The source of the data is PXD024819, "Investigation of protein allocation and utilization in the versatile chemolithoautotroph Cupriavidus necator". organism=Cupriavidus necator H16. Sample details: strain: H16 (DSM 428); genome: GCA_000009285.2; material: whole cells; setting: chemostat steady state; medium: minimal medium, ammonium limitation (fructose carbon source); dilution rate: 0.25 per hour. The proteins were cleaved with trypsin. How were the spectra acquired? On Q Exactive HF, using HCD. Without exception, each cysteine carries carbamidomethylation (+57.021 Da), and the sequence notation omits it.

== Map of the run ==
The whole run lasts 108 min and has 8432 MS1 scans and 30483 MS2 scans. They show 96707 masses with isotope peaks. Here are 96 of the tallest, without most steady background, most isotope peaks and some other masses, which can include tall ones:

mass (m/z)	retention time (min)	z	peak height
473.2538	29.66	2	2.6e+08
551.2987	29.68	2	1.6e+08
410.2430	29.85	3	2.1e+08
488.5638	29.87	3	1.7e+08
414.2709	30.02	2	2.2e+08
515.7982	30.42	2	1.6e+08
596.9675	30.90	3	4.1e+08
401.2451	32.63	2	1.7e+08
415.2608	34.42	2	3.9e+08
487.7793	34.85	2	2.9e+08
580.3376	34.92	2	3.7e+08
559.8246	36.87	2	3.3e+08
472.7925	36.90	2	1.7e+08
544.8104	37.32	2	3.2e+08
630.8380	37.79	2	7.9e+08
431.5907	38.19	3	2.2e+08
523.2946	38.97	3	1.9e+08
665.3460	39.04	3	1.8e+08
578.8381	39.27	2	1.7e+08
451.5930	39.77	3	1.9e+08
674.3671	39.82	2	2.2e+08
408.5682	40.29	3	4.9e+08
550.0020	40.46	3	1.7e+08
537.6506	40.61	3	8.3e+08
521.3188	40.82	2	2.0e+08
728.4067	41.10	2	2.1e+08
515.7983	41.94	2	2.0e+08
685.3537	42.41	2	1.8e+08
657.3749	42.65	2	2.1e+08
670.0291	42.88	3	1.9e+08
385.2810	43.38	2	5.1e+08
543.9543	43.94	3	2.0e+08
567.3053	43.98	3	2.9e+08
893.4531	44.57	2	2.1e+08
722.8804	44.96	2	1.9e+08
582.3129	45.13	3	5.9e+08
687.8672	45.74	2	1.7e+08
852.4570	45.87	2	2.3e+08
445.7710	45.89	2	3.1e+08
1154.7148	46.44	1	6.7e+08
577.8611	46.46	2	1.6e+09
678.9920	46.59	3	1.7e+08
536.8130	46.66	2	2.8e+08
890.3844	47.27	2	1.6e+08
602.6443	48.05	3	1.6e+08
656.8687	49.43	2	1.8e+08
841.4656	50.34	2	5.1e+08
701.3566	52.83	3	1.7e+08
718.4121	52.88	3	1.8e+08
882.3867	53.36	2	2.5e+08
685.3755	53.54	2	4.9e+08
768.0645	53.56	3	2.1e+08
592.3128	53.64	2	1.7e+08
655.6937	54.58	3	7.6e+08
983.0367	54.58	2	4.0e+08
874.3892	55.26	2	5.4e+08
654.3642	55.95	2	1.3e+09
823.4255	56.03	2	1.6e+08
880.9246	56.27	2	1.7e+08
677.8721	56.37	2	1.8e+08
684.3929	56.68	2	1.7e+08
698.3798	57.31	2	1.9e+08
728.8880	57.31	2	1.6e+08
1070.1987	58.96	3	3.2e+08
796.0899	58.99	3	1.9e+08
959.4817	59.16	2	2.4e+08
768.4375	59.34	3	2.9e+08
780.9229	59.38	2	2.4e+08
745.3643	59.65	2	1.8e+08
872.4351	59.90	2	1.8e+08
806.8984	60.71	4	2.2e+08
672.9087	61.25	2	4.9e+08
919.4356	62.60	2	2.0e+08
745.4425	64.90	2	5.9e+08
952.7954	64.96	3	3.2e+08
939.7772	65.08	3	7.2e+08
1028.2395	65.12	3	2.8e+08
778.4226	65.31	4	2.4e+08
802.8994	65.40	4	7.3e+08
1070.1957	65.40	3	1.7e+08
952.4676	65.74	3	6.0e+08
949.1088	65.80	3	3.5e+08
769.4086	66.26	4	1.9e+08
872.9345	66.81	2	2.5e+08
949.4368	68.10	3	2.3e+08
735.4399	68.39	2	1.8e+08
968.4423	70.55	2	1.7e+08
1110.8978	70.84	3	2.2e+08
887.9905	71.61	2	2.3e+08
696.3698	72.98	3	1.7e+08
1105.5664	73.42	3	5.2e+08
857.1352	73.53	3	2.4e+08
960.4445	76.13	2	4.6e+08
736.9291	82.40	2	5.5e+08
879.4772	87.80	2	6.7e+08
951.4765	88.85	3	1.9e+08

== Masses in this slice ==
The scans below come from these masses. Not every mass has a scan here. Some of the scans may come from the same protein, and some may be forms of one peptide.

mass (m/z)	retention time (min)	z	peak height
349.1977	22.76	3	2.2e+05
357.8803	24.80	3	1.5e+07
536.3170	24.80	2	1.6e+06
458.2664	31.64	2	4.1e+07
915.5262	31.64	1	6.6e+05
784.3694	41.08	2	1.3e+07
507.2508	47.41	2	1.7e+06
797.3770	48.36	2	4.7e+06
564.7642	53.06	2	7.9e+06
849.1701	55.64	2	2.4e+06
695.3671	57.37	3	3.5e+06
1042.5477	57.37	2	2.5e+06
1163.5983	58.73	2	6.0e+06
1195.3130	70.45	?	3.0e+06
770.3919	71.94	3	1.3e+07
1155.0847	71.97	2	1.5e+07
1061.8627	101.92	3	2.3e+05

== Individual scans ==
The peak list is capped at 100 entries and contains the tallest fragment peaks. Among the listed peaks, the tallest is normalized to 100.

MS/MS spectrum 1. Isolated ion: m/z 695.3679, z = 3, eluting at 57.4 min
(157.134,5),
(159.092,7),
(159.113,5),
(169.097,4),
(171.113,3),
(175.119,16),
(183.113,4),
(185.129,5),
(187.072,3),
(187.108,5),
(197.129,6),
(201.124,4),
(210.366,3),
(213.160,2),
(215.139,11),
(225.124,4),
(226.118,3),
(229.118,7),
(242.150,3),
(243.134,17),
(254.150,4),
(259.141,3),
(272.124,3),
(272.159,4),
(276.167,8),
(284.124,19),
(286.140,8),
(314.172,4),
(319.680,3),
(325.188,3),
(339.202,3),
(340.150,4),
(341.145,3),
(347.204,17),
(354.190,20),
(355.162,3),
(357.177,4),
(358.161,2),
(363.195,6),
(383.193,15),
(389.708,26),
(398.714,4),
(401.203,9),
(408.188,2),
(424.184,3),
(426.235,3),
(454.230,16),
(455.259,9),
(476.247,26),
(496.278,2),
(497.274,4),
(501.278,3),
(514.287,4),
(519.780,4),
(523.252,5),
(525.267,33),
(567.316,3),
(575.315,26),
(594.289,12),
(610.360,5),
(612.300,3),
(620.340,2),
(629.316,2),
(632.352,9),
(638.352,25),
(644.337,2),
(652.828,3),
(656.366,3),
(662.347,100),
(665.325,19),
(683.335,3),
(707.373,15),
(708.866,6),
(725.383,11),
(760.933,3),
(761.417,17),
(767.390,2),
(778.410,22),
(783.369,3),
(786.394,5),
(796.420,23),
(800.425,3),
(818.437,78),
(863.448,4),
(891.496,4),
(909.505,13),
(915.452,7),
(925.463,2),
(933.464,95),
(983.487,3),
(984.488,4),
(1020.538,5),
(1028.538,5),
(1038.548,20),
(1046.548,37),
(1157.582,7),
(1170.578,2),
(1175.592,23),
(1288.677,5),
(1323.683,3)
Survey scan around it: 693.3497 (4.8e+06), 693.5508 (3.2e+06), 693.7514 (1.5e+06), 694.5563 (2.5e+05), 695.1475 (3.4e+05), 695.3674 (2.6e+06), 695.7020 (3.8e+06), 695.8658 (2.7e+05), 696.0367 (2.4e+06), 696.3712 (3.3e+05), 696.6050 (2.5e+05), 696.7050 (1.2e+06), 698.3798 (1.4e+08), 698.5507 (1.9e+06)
Labelled peaks: 175.119 [y_1 +R], 276.167 [y_2 +T], 347.204 [y_3 +A], 476.247 [y_4 +E], 575.315 [y_5 +V], 662.347 [y_6 +S], 761.417 [y_7 +V], 818.437 [y_8 +G], 933.464 [y_9 +D], 1046.548 [y_10 +I], 1175.592 [y_11 +E], 1288.677 [y_12 +L], 169.097 [b_2 +PA], 284.124 [b_3 +D], 383.193 [b_4 +V], 454.230 [b_5 +A], 525.267 [b_6 +A], 638.352 [b_7 +L], 725.383 [b_8 +S], 796.420 [b_9 +A], 909.505 [b_10 +L], 1038.548 [b_11 +E], 1323.683 [b_14 +IDG], 259.141 [y_2-NH3], 644.337 [y_6-H2O], 800.425 [y_8-H2O], 915.452 [y_9-H2O], 1028.538 [y_10-H2O], 1157.582 [y_11-H2O], 620.340 [b_7-H2O], 707.373 [b_8-H2O], 778.410 [b_9-H2O], 891.496 [b_10-H2O], 1020.538 [b_11-H2O], 426.235 [a_5], 497.274 [a_6], 610.360 [a_7], 157.134 [int AL-CO], 159.113 [int VS-CO], 171.113 [int VA], 183.113 [int LS-H2O], 185.129 [int AL], 187.072 [int AD], 187.108 [int VS], 201.124 [int LS], 215.139 [int LE-CO], 225.124 [int LE-H2O], 229.118 [int ID], 242.150 [int VAA], 243.134 [int LE], 254.150 [int ALS-H2O], 272.124 [int DGV], 272.159 [int ALS], 286.140 [int ADV], 314.172 [int ALE], 340.150 [int EID-H2O], 357.177 [int ADVA], 358.161 [int EID], 401.203 [int SALE]
Suggested sequence: PADVAALSALEIDGVSVEATR
Posterior probability: 99%
Protein: Elongation factor Ts (tsf, Q0KA17)

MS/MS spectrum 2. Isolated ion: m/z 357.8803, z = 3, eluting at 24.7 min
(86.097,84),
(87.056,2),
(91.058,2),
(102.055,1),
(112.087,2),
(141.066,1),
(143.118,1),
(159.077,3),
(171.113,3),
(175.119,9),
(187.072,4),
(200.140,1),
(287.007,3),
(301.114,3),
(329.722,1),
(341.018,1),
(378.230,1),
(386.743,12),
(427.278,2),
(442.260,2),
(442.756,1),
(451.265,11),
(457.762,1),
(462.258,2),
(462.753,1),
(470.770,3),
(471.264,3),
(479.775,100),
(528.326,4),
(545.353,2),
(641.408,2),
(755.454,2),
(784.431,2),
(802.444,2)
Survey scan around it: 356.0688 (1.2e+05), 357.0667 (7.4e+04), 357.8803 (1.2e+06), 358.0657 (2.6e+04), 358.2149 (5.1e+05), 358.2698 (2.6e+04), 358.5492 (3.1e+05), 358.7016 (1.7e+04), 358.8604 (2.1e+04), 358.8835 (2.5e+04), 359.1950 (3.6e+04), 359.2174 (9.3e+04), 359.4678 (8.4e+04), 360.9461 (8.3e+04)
Labelled peaks: 175.119 [y_1 +R], 545.353 [y_4 +TIR], 329.722 [y_5^2+ +L], 386.743 [y_6^2+ +N], 451.265 [y_7^2+ +E], 479.775 [y_8^2+ +G], 171.113 [b_2 +IG], 427.278 [y_3-NH3], 528.326 [y_4-NH3], 641.408 [y_5-NH3], 755.454 [y_6-NH3], 378.230 [y_6-NH3^2+], 442.260 [y_7-H2O^2+], 442.756 [y_7-NH3^2+], 470.770 [y_8-H2O^2+], 471.264 [y_8-NH3^2+], 143.118 [a_2], 159.077 [int GE-CO], 187.072 [int GE], 301.114 [int GEN], 86.097 [immonium L/I], 87.056 [immonium N], 102.055 [immonium E], 112.087 [immonium R-NH3]
Suggested sequence: IGENLTIRR
Posterior probability: 99%
Protein: Elongation factor Ts (tsf, Q0KA17)

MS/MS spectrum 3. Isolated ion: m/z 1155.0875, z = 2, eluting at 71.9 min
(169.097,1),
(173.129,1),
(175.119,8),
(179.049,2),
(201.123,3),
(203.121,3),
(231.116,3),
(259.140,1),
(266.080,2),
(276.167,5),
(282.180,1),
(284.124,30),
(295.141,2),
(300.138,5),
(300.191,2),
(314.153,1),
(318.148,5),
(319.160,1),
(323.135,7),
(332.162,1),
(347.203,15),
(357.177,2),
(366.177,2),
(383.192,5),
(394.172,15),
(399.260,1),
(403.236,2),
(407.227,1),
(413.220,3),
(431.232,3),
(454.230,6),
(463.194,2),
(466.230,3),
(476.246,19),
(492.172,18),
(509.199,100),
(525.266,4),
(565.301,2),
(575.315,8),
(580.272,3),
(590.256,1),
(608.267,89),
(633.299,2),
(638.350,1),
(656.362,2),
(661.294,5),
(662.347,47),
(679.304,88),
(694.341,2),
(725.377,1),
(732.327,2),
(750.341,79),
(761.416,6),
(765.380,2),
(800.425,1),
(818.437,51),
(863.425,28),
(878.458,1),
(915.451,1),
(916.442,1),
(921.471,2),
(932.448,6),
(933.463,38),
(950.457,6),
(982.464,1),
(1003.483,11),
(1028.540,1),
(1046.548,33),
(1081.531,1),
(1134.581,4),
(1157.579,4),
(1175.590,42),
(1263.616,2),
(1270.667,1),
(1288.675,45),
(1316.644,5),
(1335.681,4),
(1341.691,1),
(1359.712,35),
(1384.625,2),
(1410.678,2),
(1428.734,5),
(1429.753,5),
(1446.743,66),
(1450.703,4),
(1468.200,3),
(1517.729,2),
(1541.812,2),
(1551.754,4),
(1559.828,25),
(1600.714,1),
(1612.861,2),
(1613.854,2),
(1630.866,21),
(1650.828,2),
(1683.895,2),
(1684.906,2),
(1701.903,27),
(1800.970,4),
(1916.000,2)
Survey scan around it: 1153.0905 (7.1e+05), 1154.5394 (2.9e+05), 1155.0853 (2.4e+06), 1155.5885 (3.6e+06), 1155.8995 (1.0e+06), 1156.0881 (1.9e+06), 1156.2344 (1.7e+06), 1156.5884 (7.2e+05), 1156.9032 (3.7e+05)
Compared with scan 1, the neutral mass is about 225.08 Da heavier. The peaks in common include scan 1's y_5, y_6, y_7, y_8, y_9, y_10, y_11 and y_12. Moved by the same mass: that scan's b_2 to 394.172 (b_4 here), b_3 to 509.199 (b_5 here), b_4 to 608.267 (b_6 here), b_5 to 679.304 (b_7 here), b_6 to 750.341 (b_8 here).
Labelled peaks: 175.119 [y_1 +R], 276.167 [y_2 +T], 347.203 [y_3 +A], 476.246 [y_4 +E], 575.315 [y_5 +V], 662.347 [y_6 +S], 761.416 [y_7 +V], 818.437 [y_8 +G], 933.463 [y_9 +D], 1046.548 [y_10 +I], 1175.590 [y_11 +E], 1288.675 [y_12 +L], 1359.712 [y_13 +A], 1446.743 [y_14 +S], 1559.828 [y_15 +L], 1630.866 [y_16 +A], 1701.903 [y_17 +A], 1800.970 [y_18 +V], 1916.000 [y_19 +D], 323.135 [b_3 +(pyro)-QNP], 394.172 [b_4 +A], 509.199 [b_5 +D], 608.267 [b_6 +V], 679.304 [b_7 +A], 750.341 [b_8 +A], 863.425 [b_9 +L], 950.457 [b_10 +S], 1134.581 [b_12 +AL], 1263.616 [b_13 +E], 259.140 [y_2-NH3], 800.425 [y_8-H2O], 915.451 [y_9-H2O], 916.442 [y_9-NH3], 1028.540 [y_10-H2O], 1157.579 [y_11-H2O], 1270.667 [y_12-H2O], 1341.691 [y_13-H2O], 1428.734 [y_14-H2O], 1541.812 [y_15-H2O], 1612.861 [y_16-H2O], 1683.895 [y_17-H2O], 492.172 [b_5-NH3], 590.256 [b_6-H2O], 661.294 [b_7-H2O], 732.327 [b_8-H2O], 932.448 [b_10-H2O], 1003.483 [b_11-H2O], 295.141 [a_3], 366.177 [a_4], 580.272 [a_6], 169.097 [int PA], 173.129 [int LS-CO], 201.123 [int LS], 284.124 [int PAD], 357.177 [int ADVA], 383.192 [int PADV], 454.230 [int PADVA], 525.266 [int PADVAA], 1613.854 [y_16-H2O M+1], 1684.906 [y_17-H2O M+1]
Suggested sequence: (pyro)-QNPADVAALSALEIDGVSVEATR
Posterior probability: 99%
Protein: Elongation factor Ts (tsf, Q0KA17)

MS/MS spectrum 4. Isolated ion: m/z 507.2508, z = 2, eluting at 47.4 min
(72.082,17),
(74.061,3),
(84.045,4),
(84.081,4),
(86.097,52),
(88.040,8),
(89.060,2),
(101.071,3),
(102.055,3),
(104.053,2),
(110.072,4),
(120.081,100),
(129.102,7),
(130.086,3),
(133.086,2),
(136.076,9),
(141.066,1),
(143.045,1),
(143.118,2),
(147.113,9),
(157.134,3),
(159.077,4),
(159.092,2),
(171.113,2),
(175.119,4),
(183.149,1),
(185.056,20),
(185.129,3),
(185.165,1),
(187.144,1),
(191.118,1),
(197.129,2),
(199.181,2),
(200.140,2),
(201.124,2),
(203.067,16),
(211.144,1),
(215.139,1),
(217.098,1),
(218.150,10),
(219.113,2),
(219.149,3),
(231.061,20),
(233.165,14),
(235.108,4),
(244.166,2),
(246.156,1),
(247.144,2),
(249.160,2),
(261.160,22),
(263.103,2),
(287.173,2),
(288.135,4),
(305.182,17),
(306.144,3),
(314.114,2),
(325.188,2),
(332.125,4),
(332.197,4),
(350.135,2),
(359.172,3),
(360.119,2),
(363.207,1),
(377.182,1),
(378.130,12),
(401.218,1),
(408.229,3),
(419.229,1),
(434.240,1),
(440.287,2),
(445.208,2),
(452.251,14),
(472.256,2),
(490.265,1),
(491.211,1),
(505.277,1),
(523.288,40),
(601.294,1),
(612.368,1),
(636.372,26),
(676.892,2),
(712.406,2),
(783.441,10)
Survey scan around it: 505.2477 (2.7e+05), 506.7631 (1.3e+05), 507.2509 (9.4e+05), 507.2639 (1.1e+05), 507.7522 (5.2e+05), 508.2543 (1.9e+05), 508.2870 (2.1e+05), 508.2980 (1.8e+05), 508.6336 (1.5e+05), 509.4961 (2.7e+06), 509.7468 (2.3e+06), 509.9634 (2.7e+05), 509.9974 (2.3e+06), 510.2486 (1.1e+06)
Labelled peaks: 147.113 [y_1 +K], 218.150 [y_2 +A], 305.182 [y_3 +S], 452.251 [y_4 +F], 523.288 [y_5 +A], 636.372 [y_6 +L], 783.441 [y_7 +F], 231.061 [b_2 +DD], 378.130 [b_3 +F], 491.211 [b_4 +L], 129.102 [y_1-H2O], 130.086 [y_1-NH3], 200.140 [y_2-H2O], 201.124 [y_2-NH3], 287.173 [y_3-H2O], 434.240 [y_4-H2O], 505.277 [y_5-H2O], 360.119 [b_3-H2O], 88.040 [a_1], 203.067 [a_2], 350.135 [a_3], 141.066 [int SA-H2O], 157.134 [int LA-CO], 159.077 [int SA], 185.129 [int LA], 191.118 [int AF-CO], 217.098 [int FS-H2O], 219.113 [int AF], 233.165 [int FL-CO], 235.108 [int FS], 261.160 [int FL], 263.103 [int DF], 288.135 [int AFS-H2O], 306.144 [int AFS], 332.197 [int FLA], 377.182 [int AFSA], 419.229 [int LAFS], 84.081 [immonium K-NH3], 86.097 [immonium L/I], 120.081 [immonium F]
Suggested sequence: DDFLAFSAK
Posterior probability: 99%
Protein: Elongation factor Ts (tsf, Q0KA17)

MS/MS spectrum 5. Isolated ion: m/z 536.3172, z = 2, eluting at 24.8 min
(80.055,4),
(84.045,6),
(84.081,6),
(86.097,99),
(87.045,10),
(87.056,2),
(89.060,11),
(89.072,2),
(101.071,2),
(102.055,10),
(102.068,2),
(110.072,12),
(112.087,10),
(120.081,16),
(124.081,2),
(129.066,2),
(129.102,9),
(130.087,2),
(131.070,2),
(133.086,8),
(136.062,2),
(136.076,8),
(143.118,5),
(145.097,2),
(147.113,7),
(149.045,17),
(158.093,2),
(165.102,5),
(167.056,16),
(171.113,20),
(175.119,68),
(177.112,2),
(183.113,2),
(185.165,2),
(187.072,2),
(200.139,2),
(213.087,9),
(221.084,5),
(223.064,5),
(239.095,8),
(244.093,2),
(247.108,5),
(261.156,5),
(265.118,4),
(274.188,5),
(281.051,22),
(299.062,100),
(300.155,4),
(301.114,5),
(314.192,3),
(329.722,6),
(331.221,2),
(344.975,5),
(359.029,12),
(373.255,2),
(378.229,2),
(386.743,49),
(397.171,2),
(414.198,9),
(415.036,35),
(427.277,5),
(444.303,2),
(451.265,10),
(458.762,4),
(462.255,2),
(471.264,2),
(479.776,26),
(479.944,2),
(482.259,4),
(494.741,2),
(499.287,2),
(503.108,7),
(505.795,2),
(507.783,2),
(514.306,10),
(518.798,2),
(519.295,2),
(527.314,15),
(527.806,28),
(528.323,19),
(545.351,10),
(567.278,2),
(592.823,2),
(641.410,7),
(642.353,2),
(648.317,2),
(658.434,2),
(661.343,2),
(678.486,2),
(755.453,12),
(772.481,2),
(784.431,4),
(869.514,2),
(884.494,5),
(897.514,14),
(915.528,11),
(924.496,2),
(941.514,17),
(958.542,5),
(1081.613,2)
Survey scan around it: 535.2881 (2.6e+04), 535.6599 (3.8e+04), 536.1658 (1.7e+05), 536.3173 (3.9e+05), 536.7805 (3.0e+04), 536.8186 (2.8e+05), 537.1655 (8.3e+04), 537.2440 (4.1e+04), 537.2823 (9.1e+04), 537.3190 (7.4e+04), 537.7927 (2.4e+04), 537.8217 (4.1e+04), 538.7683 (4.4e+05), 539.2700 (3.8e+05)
Same neutral mass as scan 2, in a different charge state and at about the same time. The peaks in common include scan 2's b_2, y_1, y_4, y_5^2+, y_6^2+, y_7^2+ and y_8^2+.
Labelled peaks: 175.119 [y_1 +R], 331.221 [y_2 +R], 444.303 [y_3 +I], 545.351 [y_4 +T], 658.434 [y_5 +L], 329.722 [y_5^2+], 772.481 [y_6 +N], 386.743 [y_6^2+], 451.265 [y_7^2+ +E], 958.542 [y_8 +G], 479.776 [y_8^2+], 171.113 [b_2 +IG], 300.155 [b_3 +E], 414.198 [b_4 +N], 897.514 [b_8], 158.093 [y_1-NH3], 314.192 [y_2-NH3], 427.277 [y_3-NH3], 528.323 [y_4-NH3], 641.410 [y_5-NH3], 755.453 [y_6-NH3], 378.229 [y_6-NH3^2+], 884.494 [y_7-NH3], 941.514 [y_8-NH3], 471.264 [y_8-NH3^2+], 397.171 [b_4-NH3], 143.118 [a_2], 869.514 [a_8], 527.314 [p-H2O^2+], 527.806 [p-NH3^2+], 187.072 [int GE], 244.093 [int EN], 301.114 [int GEN], 84.045 [immonium E-H2O], 86.097 [immonium L/I], 87.056 [immonium N], 102.055 [immonium E], 112.087 [immonium R-NH3]
Suggested sequence: IGENLTIRR
Posterior probability: 99%
Protein: Elongation factor Ts (tsf, Q0KA17)

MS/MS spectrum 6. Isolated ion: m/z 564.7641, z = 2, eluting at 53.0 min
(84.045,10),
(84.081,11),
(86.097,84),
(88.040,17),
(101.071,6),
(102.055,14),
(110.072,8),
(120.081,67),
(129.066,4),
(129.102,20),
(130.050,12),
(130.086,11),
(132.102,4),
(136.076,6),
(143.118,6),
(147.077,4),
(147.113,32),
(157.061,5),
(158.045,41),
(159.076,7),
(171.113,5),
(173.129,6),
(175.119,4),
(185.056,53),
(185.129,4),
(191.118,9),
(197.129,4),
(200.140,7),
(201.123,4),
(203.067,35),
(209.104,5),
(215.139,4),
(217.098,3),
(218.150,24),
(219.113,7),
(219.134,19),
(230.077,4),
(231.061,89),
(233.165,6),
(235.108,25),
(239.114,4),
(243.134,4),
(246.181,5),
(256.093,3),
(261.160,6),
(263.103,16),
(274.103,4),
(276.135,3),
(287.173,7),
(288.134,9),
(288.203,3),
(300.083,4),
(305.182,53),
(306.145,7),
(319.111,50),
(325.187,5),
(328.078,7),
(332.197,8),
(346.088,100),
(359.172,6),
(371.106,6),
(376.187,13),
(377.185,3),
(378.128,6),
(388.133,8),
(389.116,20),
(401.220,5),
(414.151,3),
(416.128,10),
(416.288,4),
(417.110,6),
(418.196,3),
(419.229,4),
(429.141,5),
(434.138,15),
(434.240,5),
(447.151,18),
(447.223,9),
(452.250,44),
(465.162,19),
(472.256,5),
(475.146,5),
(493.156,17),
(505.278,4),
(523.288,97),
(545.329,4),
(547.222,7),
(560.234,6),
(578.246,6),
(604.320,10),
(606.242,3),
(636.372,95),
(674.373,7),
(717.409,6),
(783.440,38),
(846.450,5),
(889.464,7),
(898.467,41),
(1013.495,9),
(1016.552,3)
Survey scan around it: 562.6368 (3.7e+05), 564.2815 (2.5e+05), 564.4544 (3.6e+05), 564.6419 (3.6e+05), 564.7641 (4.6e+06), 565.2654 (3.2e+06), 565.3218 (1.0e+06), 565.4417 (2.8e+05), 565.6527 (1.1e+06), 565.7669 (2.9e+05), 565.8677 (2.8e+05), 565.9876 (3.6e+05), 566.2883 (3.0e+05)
Compared with scan 4, the neutral mass is about 115.03 Da heavier. Recurring here: that scan's y_1, y_2, y_3, y_4, y_5, y_6 and y_7. Moved by the same mass: scan 4's b_2 to 346.088 (b_3 here), b_3 to 493.156 (b_4 here), b_4 to 606.242 (b_5 here).
Labelled peaks: 147.113 [y_1 +K], 218.150 [y_2 +A], 305.182 [y_3 +S], 452.250 [y_4 +F], 523.288 [y_5 +A], 636.372 [y_6 +L], 783.440 [y_7 +F], 898.467 [y_8 +D], 1013.495 [y_9 +D], 231.061 [b_2 +N(deam)D], 346.088 [b_3 +D], 493.156 [b_4 +F], 606.242 [b_5 +L], 129.102 [y_1-H2O], 130.086 [y_1-NH3], 200.140 [y_2-H2O], 201.123 [y_2-NH3], 287.173 [y_3-H2O], 434.240 [y_4-H2O], 505.278 [y_5-H2O], 328.078 [b_3-H2O], 475.146 [b_4-H2O], 88.040 [a_1], 203.067 [a_2], 465.162 [a_4], 578.246 [a_5], 159.076 [int SA], 185.129 [int LA], 191.118 [int AF-CO], 217.098 [int FS-H2O], 219.113 [int AF], 233.165 [int FL-CO], 235.108 [int FS], 261.160 [int FL], 263.103 [int DF], 288.134 [int AFS-H2O], 306.145 [int AFS], 332.197 [int FLA], 376.187 [int DFL], 377.185 [int AFSA], 378.128 [int DDF], 419.229 [int LAFS], 447.223 [int DFLA], 84.081 [immonium K-NH3], 86.097 [immonium L/I], 120.081 [immonium F]
Suggested sequence: N(deam)DDFLAFSAK
Posterior probability: 99%
Protein: Elongation factor Ts (tsf, Q0KA17)

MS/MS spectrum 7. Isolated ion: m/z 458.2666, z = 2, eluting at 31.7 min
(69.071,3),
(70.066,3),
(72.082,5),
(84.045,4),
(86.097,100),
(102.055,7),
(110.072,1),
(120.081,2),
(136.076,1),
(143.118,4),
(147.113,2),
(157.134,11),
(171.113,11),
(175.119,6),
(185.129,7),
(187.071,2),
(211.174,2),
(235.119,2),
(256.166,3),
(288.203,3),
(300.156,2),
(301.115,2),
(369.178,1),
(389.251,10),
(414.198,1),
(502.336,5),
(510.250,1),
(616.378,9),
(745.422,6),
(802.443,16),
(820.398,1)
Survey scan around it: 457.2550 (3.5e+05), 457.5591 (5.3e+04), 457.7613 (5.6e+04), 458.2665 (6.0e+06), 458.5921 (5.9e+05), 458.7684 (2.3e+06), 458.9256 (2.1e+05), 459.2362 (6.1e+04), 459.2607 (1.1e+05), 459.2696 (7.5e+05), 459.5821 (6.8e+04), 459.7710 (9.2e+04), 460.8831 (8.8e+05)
Compared with scan 2, the neutral mass is about 156.10 Da lighter. Shared peaks include scan 2's b_2 and y_1. Moved by the same mass: scan 2's y_4 to 389.251 (y_3 here).
Labelled peaks: 175.119 [y_1 +R], 288.203 [y_2 +I], 389.251 [y_3 +T], 502.336 [y_4 +L], 616.378 [y_5 +N], 745.422 [y_6 +E], 802.443 [y_7 +G], 171.113 [b_2 +IG], 300.156 [b_3 +E], 414.198 [b_4 +N], 143.118 [a_2], 187.071 [int GE], 301.115 [int GEN], 84.045 [immonium E-H2O], 86.097 [immonium L/I], 102.055 [immonium E]
Suggested sequence: IGENLTIR
Posterior probability: 99%
Protein: Elongation factor Ts (tsf, Q0KA17)

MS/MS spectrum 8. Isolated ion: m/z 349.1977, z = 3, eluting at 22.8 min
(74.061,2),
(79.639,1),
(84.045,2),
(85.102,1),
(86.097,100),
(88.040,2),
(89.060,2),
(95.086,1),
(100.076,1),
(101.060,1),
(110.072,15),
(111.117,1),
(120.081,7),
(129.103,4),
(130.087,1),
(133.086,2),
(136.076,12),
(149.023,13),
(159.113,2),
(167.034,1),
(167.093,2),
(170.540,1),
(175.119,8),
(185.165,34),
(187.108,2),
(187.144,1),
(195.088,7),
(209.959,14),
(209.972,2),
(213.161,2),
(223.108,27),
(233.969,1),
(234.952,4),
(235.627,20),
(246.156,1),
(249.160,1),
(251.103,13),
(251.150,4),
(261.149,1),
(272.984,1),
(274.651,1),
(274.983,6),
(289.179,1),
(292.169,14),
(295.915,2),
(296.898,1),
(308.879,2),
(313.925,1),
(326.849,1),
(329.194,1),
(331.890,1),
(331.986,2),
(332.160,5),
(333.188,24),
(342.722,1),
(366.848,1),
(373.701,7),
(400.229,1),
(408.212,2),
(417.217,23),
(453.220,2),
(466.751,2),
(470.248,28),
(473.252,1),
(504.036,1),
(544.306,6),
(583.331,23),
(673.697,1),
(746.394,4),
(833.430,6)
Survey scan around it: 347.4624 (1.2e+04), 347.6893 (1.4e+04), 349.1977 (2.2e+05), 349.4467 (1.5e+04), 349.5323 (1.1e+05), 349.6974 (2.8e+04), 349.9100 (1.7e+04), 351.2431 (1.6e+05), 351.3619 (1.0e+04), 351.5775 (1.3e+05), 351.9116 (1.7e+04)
Labelled peaks: 175.119 [y_1 +R], 333.188 [y_3 +GT], 470.248 [y_4 +H], 235.627 [y_4^2+], 583.331 [y_5 +L], 292.169 [y_5^2+], 746.394 [y_6 +Y], 373.701 [y_6^2+], 833.430 [y_7 +S], 417.217 [y_7^2+], 466.751 [y_8^2+ +V], 213.161 [b_2 +LV], 453.220 [y_4-NH3], 408.212 [y_7-H2O^2+], 185.165 [a_2], 159.113 [int VS-CO], 167.093 [int HG-CO], 187.108 [int VS], 195.088 [int HG], 223.108 [int SY-CO], 251.103 [int SY], 251.150 [int LH], 74.061 [immonium T], 86.097 [immonium L/I], 110.072 [immonium H], 136.076 [immonium Y]
Suggested sequence: LVSYLHGTR
Posterior probability: 99%
Protein: Elongation factor Ts (tsf, Q0KA17)

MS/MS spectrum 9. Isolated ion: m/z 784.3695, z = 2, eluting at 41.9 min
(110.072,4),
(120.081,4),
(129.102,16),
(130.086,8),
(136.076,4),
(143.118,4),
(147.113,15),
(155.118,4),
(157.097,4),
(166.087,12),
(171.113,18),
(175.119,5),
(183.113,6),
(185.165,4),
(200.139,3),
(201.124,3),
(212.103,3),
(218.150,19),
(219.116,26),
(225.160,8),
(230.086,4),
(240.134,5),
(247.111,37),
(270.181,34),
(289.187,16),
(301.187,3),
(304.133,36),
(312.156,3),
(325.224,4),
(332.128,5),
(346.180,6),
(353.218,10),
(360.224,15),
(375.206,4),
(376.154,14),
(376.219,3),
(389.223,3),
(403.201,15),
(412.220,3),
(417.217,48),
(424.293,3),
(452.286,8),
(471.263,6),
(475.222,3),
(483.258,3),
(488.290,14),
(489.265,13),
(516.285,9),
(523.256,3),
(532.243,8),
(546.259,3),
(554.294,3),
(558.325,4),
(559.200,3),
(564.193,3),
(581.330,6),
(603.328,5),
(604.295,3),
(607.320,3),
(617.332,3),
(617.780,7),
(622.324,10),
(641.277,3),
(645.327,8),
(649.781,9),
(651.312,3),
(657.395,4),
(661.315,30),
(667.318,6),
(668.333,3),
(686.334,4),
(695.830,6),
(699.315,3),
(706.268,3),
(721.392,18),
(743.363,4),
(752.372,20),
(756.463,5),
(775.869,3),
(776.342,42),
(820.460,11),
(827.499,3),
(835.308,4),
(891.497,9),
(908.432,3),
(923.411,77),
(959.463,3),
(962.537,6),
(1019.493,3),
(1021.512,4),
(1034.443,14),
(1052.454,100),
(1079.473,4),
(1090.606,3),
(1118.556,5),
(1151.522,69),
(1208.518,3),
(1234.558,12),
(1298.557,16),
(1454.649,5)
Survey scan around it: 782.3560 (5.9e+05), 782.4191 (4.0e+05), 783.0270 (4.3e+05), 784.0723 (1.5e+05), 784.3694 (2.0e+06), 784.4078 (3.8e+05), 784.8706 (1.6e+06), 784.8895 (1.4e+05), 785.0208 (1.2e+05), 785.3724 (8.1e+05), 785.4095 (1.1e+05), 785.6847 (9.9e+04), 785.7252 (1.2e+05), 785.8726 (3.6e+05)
Labelled peaks: 147.113 [y_1 +K], 218.150 [y_2 +A], 289.187 [y_3 +A], 360.224 [y_4 +A], 489.265 [y_5 +E], 604.295 [y_6 +D], 661.315 [y_7 +G], 776.342 [y_8 +D], 923.411 [y_9 +F], 1052.454 [y_10 +E], 1151.522 [y_11 +V], 1298.557 [y_12 +M(ox)], 649.781 [y_12^2+], 699.315 [y_13^2+ +V], 1454.649 [y_14 +G], 171.113 [b_2 +IG], 270.181 [b_3 +V], 417.217 [b_4 +M(ox)], 516.285 [b_5 +V], 645.327 [b_6 +E], 1079.473 [b_10], 1208.518 [b_11 +E], 129.102 [y_1-H2O], 130.086 [y_1-NH3], 200.139 [y_2-H2O], 201.124 [y_2-NH3], 1034.443 [y_10-H2O], 1234.558 [y_12-CH4SO], 617.780 [y_12-CH4SO^2+], 667.318 [y_13-CH4SO^2+], 353.218 [b_4-CH4SO], 452.286 [b_5-CH4SO], 581.330 [b_6-CH4SO], 143.118 [a_2], 389.223 [a_4], 488.290 [a_5], 617.332 [a_6], 752.372 [p-CH4SO^2+], 157.097 [int GV], 219.116 [int VM(ox)-CO], 247.111 [int VM(ox)], 304.133 [int GVM(ox)], 346.180 [int VM(ox)V], 376.154 [int M(ox)VE], 403.201 [int GVM(ox)V], 475.222 [int VM(ox)VE], 120.081 [immonium F]
Suggested sequence: IGVM(ox)VEFDGDEAAAK
Posterior probability: 99%
Protein: Elongation factor Ts (tsf, Q0KA17)

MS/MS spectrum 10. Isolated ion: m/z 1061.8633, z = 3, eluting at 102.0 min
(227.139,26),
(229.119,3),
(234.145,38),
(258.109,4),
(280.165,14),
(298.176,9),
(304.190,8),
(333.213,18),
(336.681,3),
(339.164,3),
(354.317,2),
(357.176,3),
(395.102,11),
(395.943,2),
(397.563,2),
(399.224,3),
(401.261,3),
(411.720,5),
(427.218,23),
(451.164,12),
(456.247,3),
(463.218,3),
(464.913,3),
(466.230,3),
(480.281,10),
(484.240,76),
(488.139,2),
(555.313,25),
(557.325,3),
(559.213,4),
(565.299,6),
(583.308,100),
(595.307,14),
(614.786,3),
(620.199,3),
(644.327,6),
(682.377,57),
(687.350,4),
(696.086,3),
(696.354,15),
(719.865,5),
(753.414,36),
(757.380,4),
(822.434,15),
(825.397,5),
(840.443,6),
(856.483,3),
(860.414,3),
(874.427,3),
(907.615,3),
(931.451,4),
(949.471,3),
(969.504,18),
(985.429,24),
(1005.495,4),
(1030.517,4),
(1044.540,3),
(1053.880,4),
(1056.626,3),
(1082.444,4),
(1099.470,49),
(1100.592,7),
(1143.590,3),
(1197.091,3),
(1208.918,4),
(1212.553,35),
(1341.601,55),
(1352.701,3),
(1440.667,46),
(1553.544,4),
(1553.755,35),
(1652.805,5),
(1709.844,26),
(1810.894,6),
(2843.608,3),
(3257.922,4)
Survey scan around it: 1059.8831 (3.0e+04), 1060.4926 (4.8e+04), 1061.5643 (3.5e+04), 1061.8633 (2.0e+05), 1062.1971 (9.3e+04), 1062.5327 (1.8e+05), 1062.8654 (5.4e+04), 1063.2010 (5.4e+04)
Labelled peaks: 234.145 [y_2 +SK], 333.213 [y_3 +V], 480.281 [y_4 +F], 595.307 [y_5 +D], 696.354 [y_6 +T], 825.397 [y_7 +E], 985.429 [y_8 +C], 1099.470 [y_9 +N], 1212.553 [y_10 +L], 1341.601 [y_11 +E], 1440.667 [y_12 +V], 1553.755 [y_13 +L], 1652.805 [y_14 +V], 1709.844 [y_15 +G], 1810.894 [y_16 +T], 227.139 [b_2 +(+26)-VT], 298.176 [b_3 +A], 427.218 [b_4 +E], 484.240 [b_5 +G], 583.308 [b_6 +V], 682.377 [b_7 +V], 753.414 [b_8 +A], 840.443 [b_9 +S], 1100.592 [b_11 +FI], 1082.444 [y_9-NH3], 280.165 [b_3-H2O], 466.230 [b_5-H2O], 565.299 [b_6-H2O], 822.434 [b_9-H2O], 969.504 [b_10-H2O], 399.224 [a_4], 456.247 [a_5], 555.313 [a_6], 229.119 [int ID], 258.109 [int AEG], 339.164 [int ELN-H2O], 357.176 [int ELN], 463.218 [int SFID]
Suggested sequence: (+26)-VTAEGVVASFIDGTTGVLVELNCETDFVSK
Posterior probability: 90%
Protein: Elongation factor Ts (tsf, Q0KA17)

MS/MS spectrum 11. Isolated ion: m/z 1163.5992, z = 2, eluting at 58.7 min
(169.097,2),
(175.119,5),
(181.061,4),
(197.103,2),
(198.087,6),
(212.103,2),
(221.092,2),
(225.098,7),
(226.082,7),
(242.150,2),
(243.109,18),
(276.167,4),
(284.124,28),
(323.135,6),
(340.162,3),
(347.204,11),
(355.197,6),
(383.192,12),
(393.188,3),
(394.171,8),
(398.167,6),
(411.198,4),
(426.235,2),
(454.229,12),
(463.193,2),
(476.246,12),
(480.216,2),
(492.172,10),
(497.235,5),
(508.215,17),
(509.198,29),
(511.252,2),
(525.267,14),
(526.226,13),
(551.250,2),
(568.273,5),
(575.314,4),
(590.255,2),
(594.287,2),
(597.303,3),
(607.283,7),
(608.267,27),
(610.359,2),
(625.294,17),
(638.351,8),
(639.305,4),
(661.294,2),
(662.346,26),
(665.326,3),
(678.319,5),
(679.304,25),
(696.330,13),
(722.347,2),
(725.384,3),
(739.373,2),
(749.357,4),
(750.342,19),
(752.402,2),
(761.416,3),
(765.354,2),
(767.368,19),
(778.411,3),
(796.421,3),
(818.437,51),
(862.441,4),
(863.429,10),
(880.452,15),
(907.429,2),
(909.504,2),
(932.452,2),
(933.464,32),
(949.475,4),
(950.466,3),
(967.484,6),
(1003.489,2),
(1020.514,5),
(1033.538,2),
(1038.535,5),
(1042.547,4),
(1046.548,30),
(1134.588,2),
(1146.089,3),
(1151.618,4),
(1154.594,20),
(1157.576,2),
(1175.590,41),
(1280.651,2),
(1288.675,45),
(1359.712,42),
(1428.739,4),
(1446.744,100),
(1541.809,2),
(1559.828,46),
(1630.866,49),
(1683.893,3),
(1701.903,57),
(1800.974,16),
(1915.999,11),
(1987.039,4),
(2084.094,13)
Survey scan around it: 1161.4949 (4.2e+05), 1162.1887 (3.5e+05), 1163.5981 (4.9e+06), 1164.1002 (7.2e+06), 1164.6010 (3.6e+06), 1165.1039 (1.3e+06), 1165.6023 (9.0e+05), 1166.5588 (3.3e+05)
Relative to scan 3, this peptide measures about 17.02 Da heavier. Recurring here: that scan's y_12, y_13, y_14, y_15, y_16, y_17, y_18 and y_19. Moved by the same mass: that scan's b_3 to 340.162, b_4 to 411.198, b_5 to 526.226, b_6 to 625.294, b_7 to 696.330.
Labelled peaks: 175.119 [y_1 +R], 276.167 [y_2 +T], 347.204 [y_3 +A], 476.246 [y_4 +E], 575.314 [y_5 +V], 662.346 [y_6 +S], 761.416 [y_7 +V], 818.437 [y_8 +G], 933.464 [y_9 +D], 1046.548 [y_10 +I], 1175.590 [y_11 +E], 1288.675 [y_12 +L], 1359.712 [y_13 +A], 1446.744 [y_14 +S], 1559.828 [y_15 +L], 1630.866 [y_16 +A], 1701.903 [y_17 +A], 1800.974 [y_18 +V], 1915.999 [y_19 +D], 1987.039 [y_20 +A], 2084.094 [y_21 +P], 1042.547 [y_21^2+], 243.109 [b_2 +QN], 340.162 [b_3 +P], 411.198 [b_4 +A], 526.226 [b_5 +D], 625.294 [b_6 +V], 696.330 [b_7 +A], 767.368 [b_8 +A], 880.452 [b_9 +L], 967.484 [b_10 +S], 1280.651 [b_13 +ALE], 1157.576 [y_11-H2O], 1428.739 [y_14-H2O], 1541.809 [y_15-H2O], 1683.893 [y_17-H2O], 1033.538 [y_21-H2O^2+], 225.098 [b_2-H2O], 226.082 [b_2-NH3], 323.135 [b_3-NH3], 393.188 [b_4-H2O], 394.171 [b_4-NH3], 508.215 [b_5-H2O], 509.198 [b_5-NH3], 607.283 [b_6-H2O], 608.267 [b_6-NH3], 678.319 [b_7-H2O], 679.304 [b_7-NH3], 749.357 [b_8-H2O], 750.342 [b_8-NH3], 862.441 [b_9-H2O], 863.429 [b_9-NH3], 949.475 [b_10-H2O], 950.466 [b_10-NH3], 1020.514 [b_11-H2O], 1134.588 [b_12-NH3], 597.303 [a_6], 739.373 [a_8], 1154.594 [p-H2O^2+], 169.097 [int PA], 212.103 [int NP], 242.150 [int VAA], 284.124 [int PAD], 383.192 [int PADV], 398.167 [int NPAD], 454.229 [int PADVA], 525.267 [int PADVAA]
Suggested sequence: QNPADVAALSALEIDGVSVEATR
Posterior probability: 99%
Protein: Elongation factor Ts (tsf, Q0KA17)

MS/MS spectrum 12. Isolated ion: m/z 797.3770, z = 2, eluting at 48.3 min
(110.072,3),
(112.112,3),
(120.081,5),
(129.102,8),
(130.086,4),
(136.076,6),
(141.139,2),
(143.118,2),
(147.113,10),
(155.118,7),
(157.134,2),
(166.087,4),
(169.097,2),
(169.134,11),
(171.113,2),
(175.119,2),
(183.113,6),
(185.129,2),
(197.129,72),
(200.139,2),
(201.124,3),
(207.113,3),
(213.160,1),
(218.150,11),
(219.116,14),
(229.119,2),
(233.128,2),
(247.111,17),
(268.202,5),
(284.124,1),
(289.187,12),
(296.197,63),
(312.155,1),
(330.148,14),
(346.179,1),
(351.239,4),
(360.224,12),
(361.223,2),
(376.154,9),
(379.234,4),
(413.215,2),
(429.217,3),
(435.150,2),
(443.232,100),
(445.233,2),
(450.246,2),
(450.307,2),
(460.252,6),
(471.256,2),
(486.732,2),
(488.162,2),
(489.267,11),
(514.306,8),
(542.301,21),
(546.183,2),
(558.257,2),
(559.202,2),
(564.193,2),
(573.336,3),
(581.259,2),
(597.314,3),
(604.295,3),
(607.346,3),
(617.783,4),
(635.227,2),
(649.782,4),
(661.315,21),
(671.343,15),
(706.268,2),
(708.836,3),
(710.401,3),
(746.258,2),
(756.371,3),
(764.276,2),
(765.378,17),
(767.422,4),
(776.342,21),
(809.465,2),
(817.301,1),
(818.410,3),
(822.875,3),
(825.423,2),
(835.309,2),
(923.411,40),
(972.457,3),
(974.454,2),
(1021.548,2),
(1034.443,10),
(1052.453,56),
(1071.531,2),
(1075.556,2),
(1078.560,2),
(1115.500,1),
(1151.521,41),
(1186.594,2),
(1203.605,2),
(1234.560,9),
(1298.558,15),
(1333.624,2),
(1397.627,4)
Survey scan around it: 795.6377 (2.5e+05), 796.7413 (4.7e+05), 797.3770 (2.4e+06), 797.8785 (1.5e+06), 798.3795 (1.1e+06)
Compared with scan 9, this peptide measures about 26.01 Da heavier. The peaks in common include scan 9's y_6, y_7, y_8, y_9, y_10, y_11, y_12 and y_12^2+. Shifted by that mass: that scan's b_2 to 197.129, b_3 to 296.197, b_4 to 443.232, b_5 to 542.301, b_6 to 671.343.
Labelled peaks: 147.113 [y_1 +K], 218.150 [y_2 +A], 289.187 [y_3 +A], 360.224 [y_4 +A], 489.267 [y_5 +E], 604.295 [y_6 +D], 661.315 [y_7 +G], 776.342 [y_8 +D], 923.411 [y_9 +F], 1052.453 [y_10 +E], 1151.521 [y_11 +V], 1298.558 [y_12 +M(ox)], 649.782 [y_12^2+], 1397.627 [y_13 +V], 197.129 [b_2 +(+26)-IG], 296.197 [b_3 +V], 443.232 [b_4 +M(ox)], 542.301 [b_5 +V], 671.343 [b_6 +E], 818.410 [b_7 +F], 129.102 [y_1-H2O], 130.086 [y_1-NH3], 200.139 [y_2-H2O], 201.124 [y_2-NH3], 471.256 [y_5-H2O], 1034.443 [y_10-H2O], 1234.560 [y_12-CH4SO], 617.783 [y_12-CH4SO^2+], 1333.624 [y_13-CH4SO], 379.234 [b_4-CH4SO], 607.346 [b_6-CH4SO], 972.457 [b_9-H2O], 112.112 [a_1], 169.134 [a_2], 268.202 [a_3], 514.306 [a_5], 765.378 [p-CH4SO^2+], 219.116 [int VM(ox)-CO], 229.119 [int VE], 247.111 [int VM(ox)], 346.179 [int VM(ox)V], 376.154 [int M(ox)VE], 435.150 [int FDGD], 120.081 [immonium F]
Suggested sequence: (+26)-IGVM(ox)VEFDGDEAAAK
Posterior probability: 90%
Protein: Elongation factor Ts (tsf, Q0KA17)

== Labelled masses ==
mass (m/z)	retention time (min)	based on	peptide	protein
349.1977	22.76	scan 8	LVSYLHGTR	tsf
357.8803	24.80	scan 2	IGENLTIRR	tsf
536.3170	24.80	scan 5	IGENLTIRR	tsf
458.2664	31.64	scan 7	IGENLTIR	tsf
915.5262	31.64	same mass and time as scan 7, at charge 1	IGENLTIR	tsf
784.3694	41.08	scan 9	IGVM(ox)VEFDGDEAAAK	tsf
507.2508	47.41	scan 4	DDFLAFSAK	tsf
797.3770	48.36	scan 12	(+26)-IGVM(ox)VEFDGDEAAAK	tsf
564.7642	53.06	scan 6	N(deam)DDFLAFSAK	tsf
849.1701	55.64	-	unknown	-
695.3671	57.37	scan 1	PADVAALSALEIDGVSVEATR	tsf
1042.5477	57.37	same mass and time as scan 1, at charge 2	PADVAALSALEIDGVSVEATR	tsf
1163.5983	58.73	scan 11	QNPADVAALSALEIDGVSVEATR	tsf
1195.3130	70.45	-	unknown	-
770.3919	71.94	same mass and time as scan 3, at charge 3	(pyro)-QNPADVAALSALEIDGVSVEATR	tsf
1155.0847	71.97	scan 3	(pyro)-QNPADVAALSALEIDGVSVEATR	tsf
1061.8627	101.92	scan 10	(+26)-VTAEGVVASFIDGTTGVLVELNCETDFVSK	tsf

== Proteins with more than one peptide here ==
- Scans 1, 2, 3, 4, 5, 6, 7, 8, 9, 10, 11 and 12: 9 peptides of Elongation factor Ts (tsf, Q0KA17). These scans cover residues 56-95, 103-125, 132-140 and 150-173 of its 292 residues.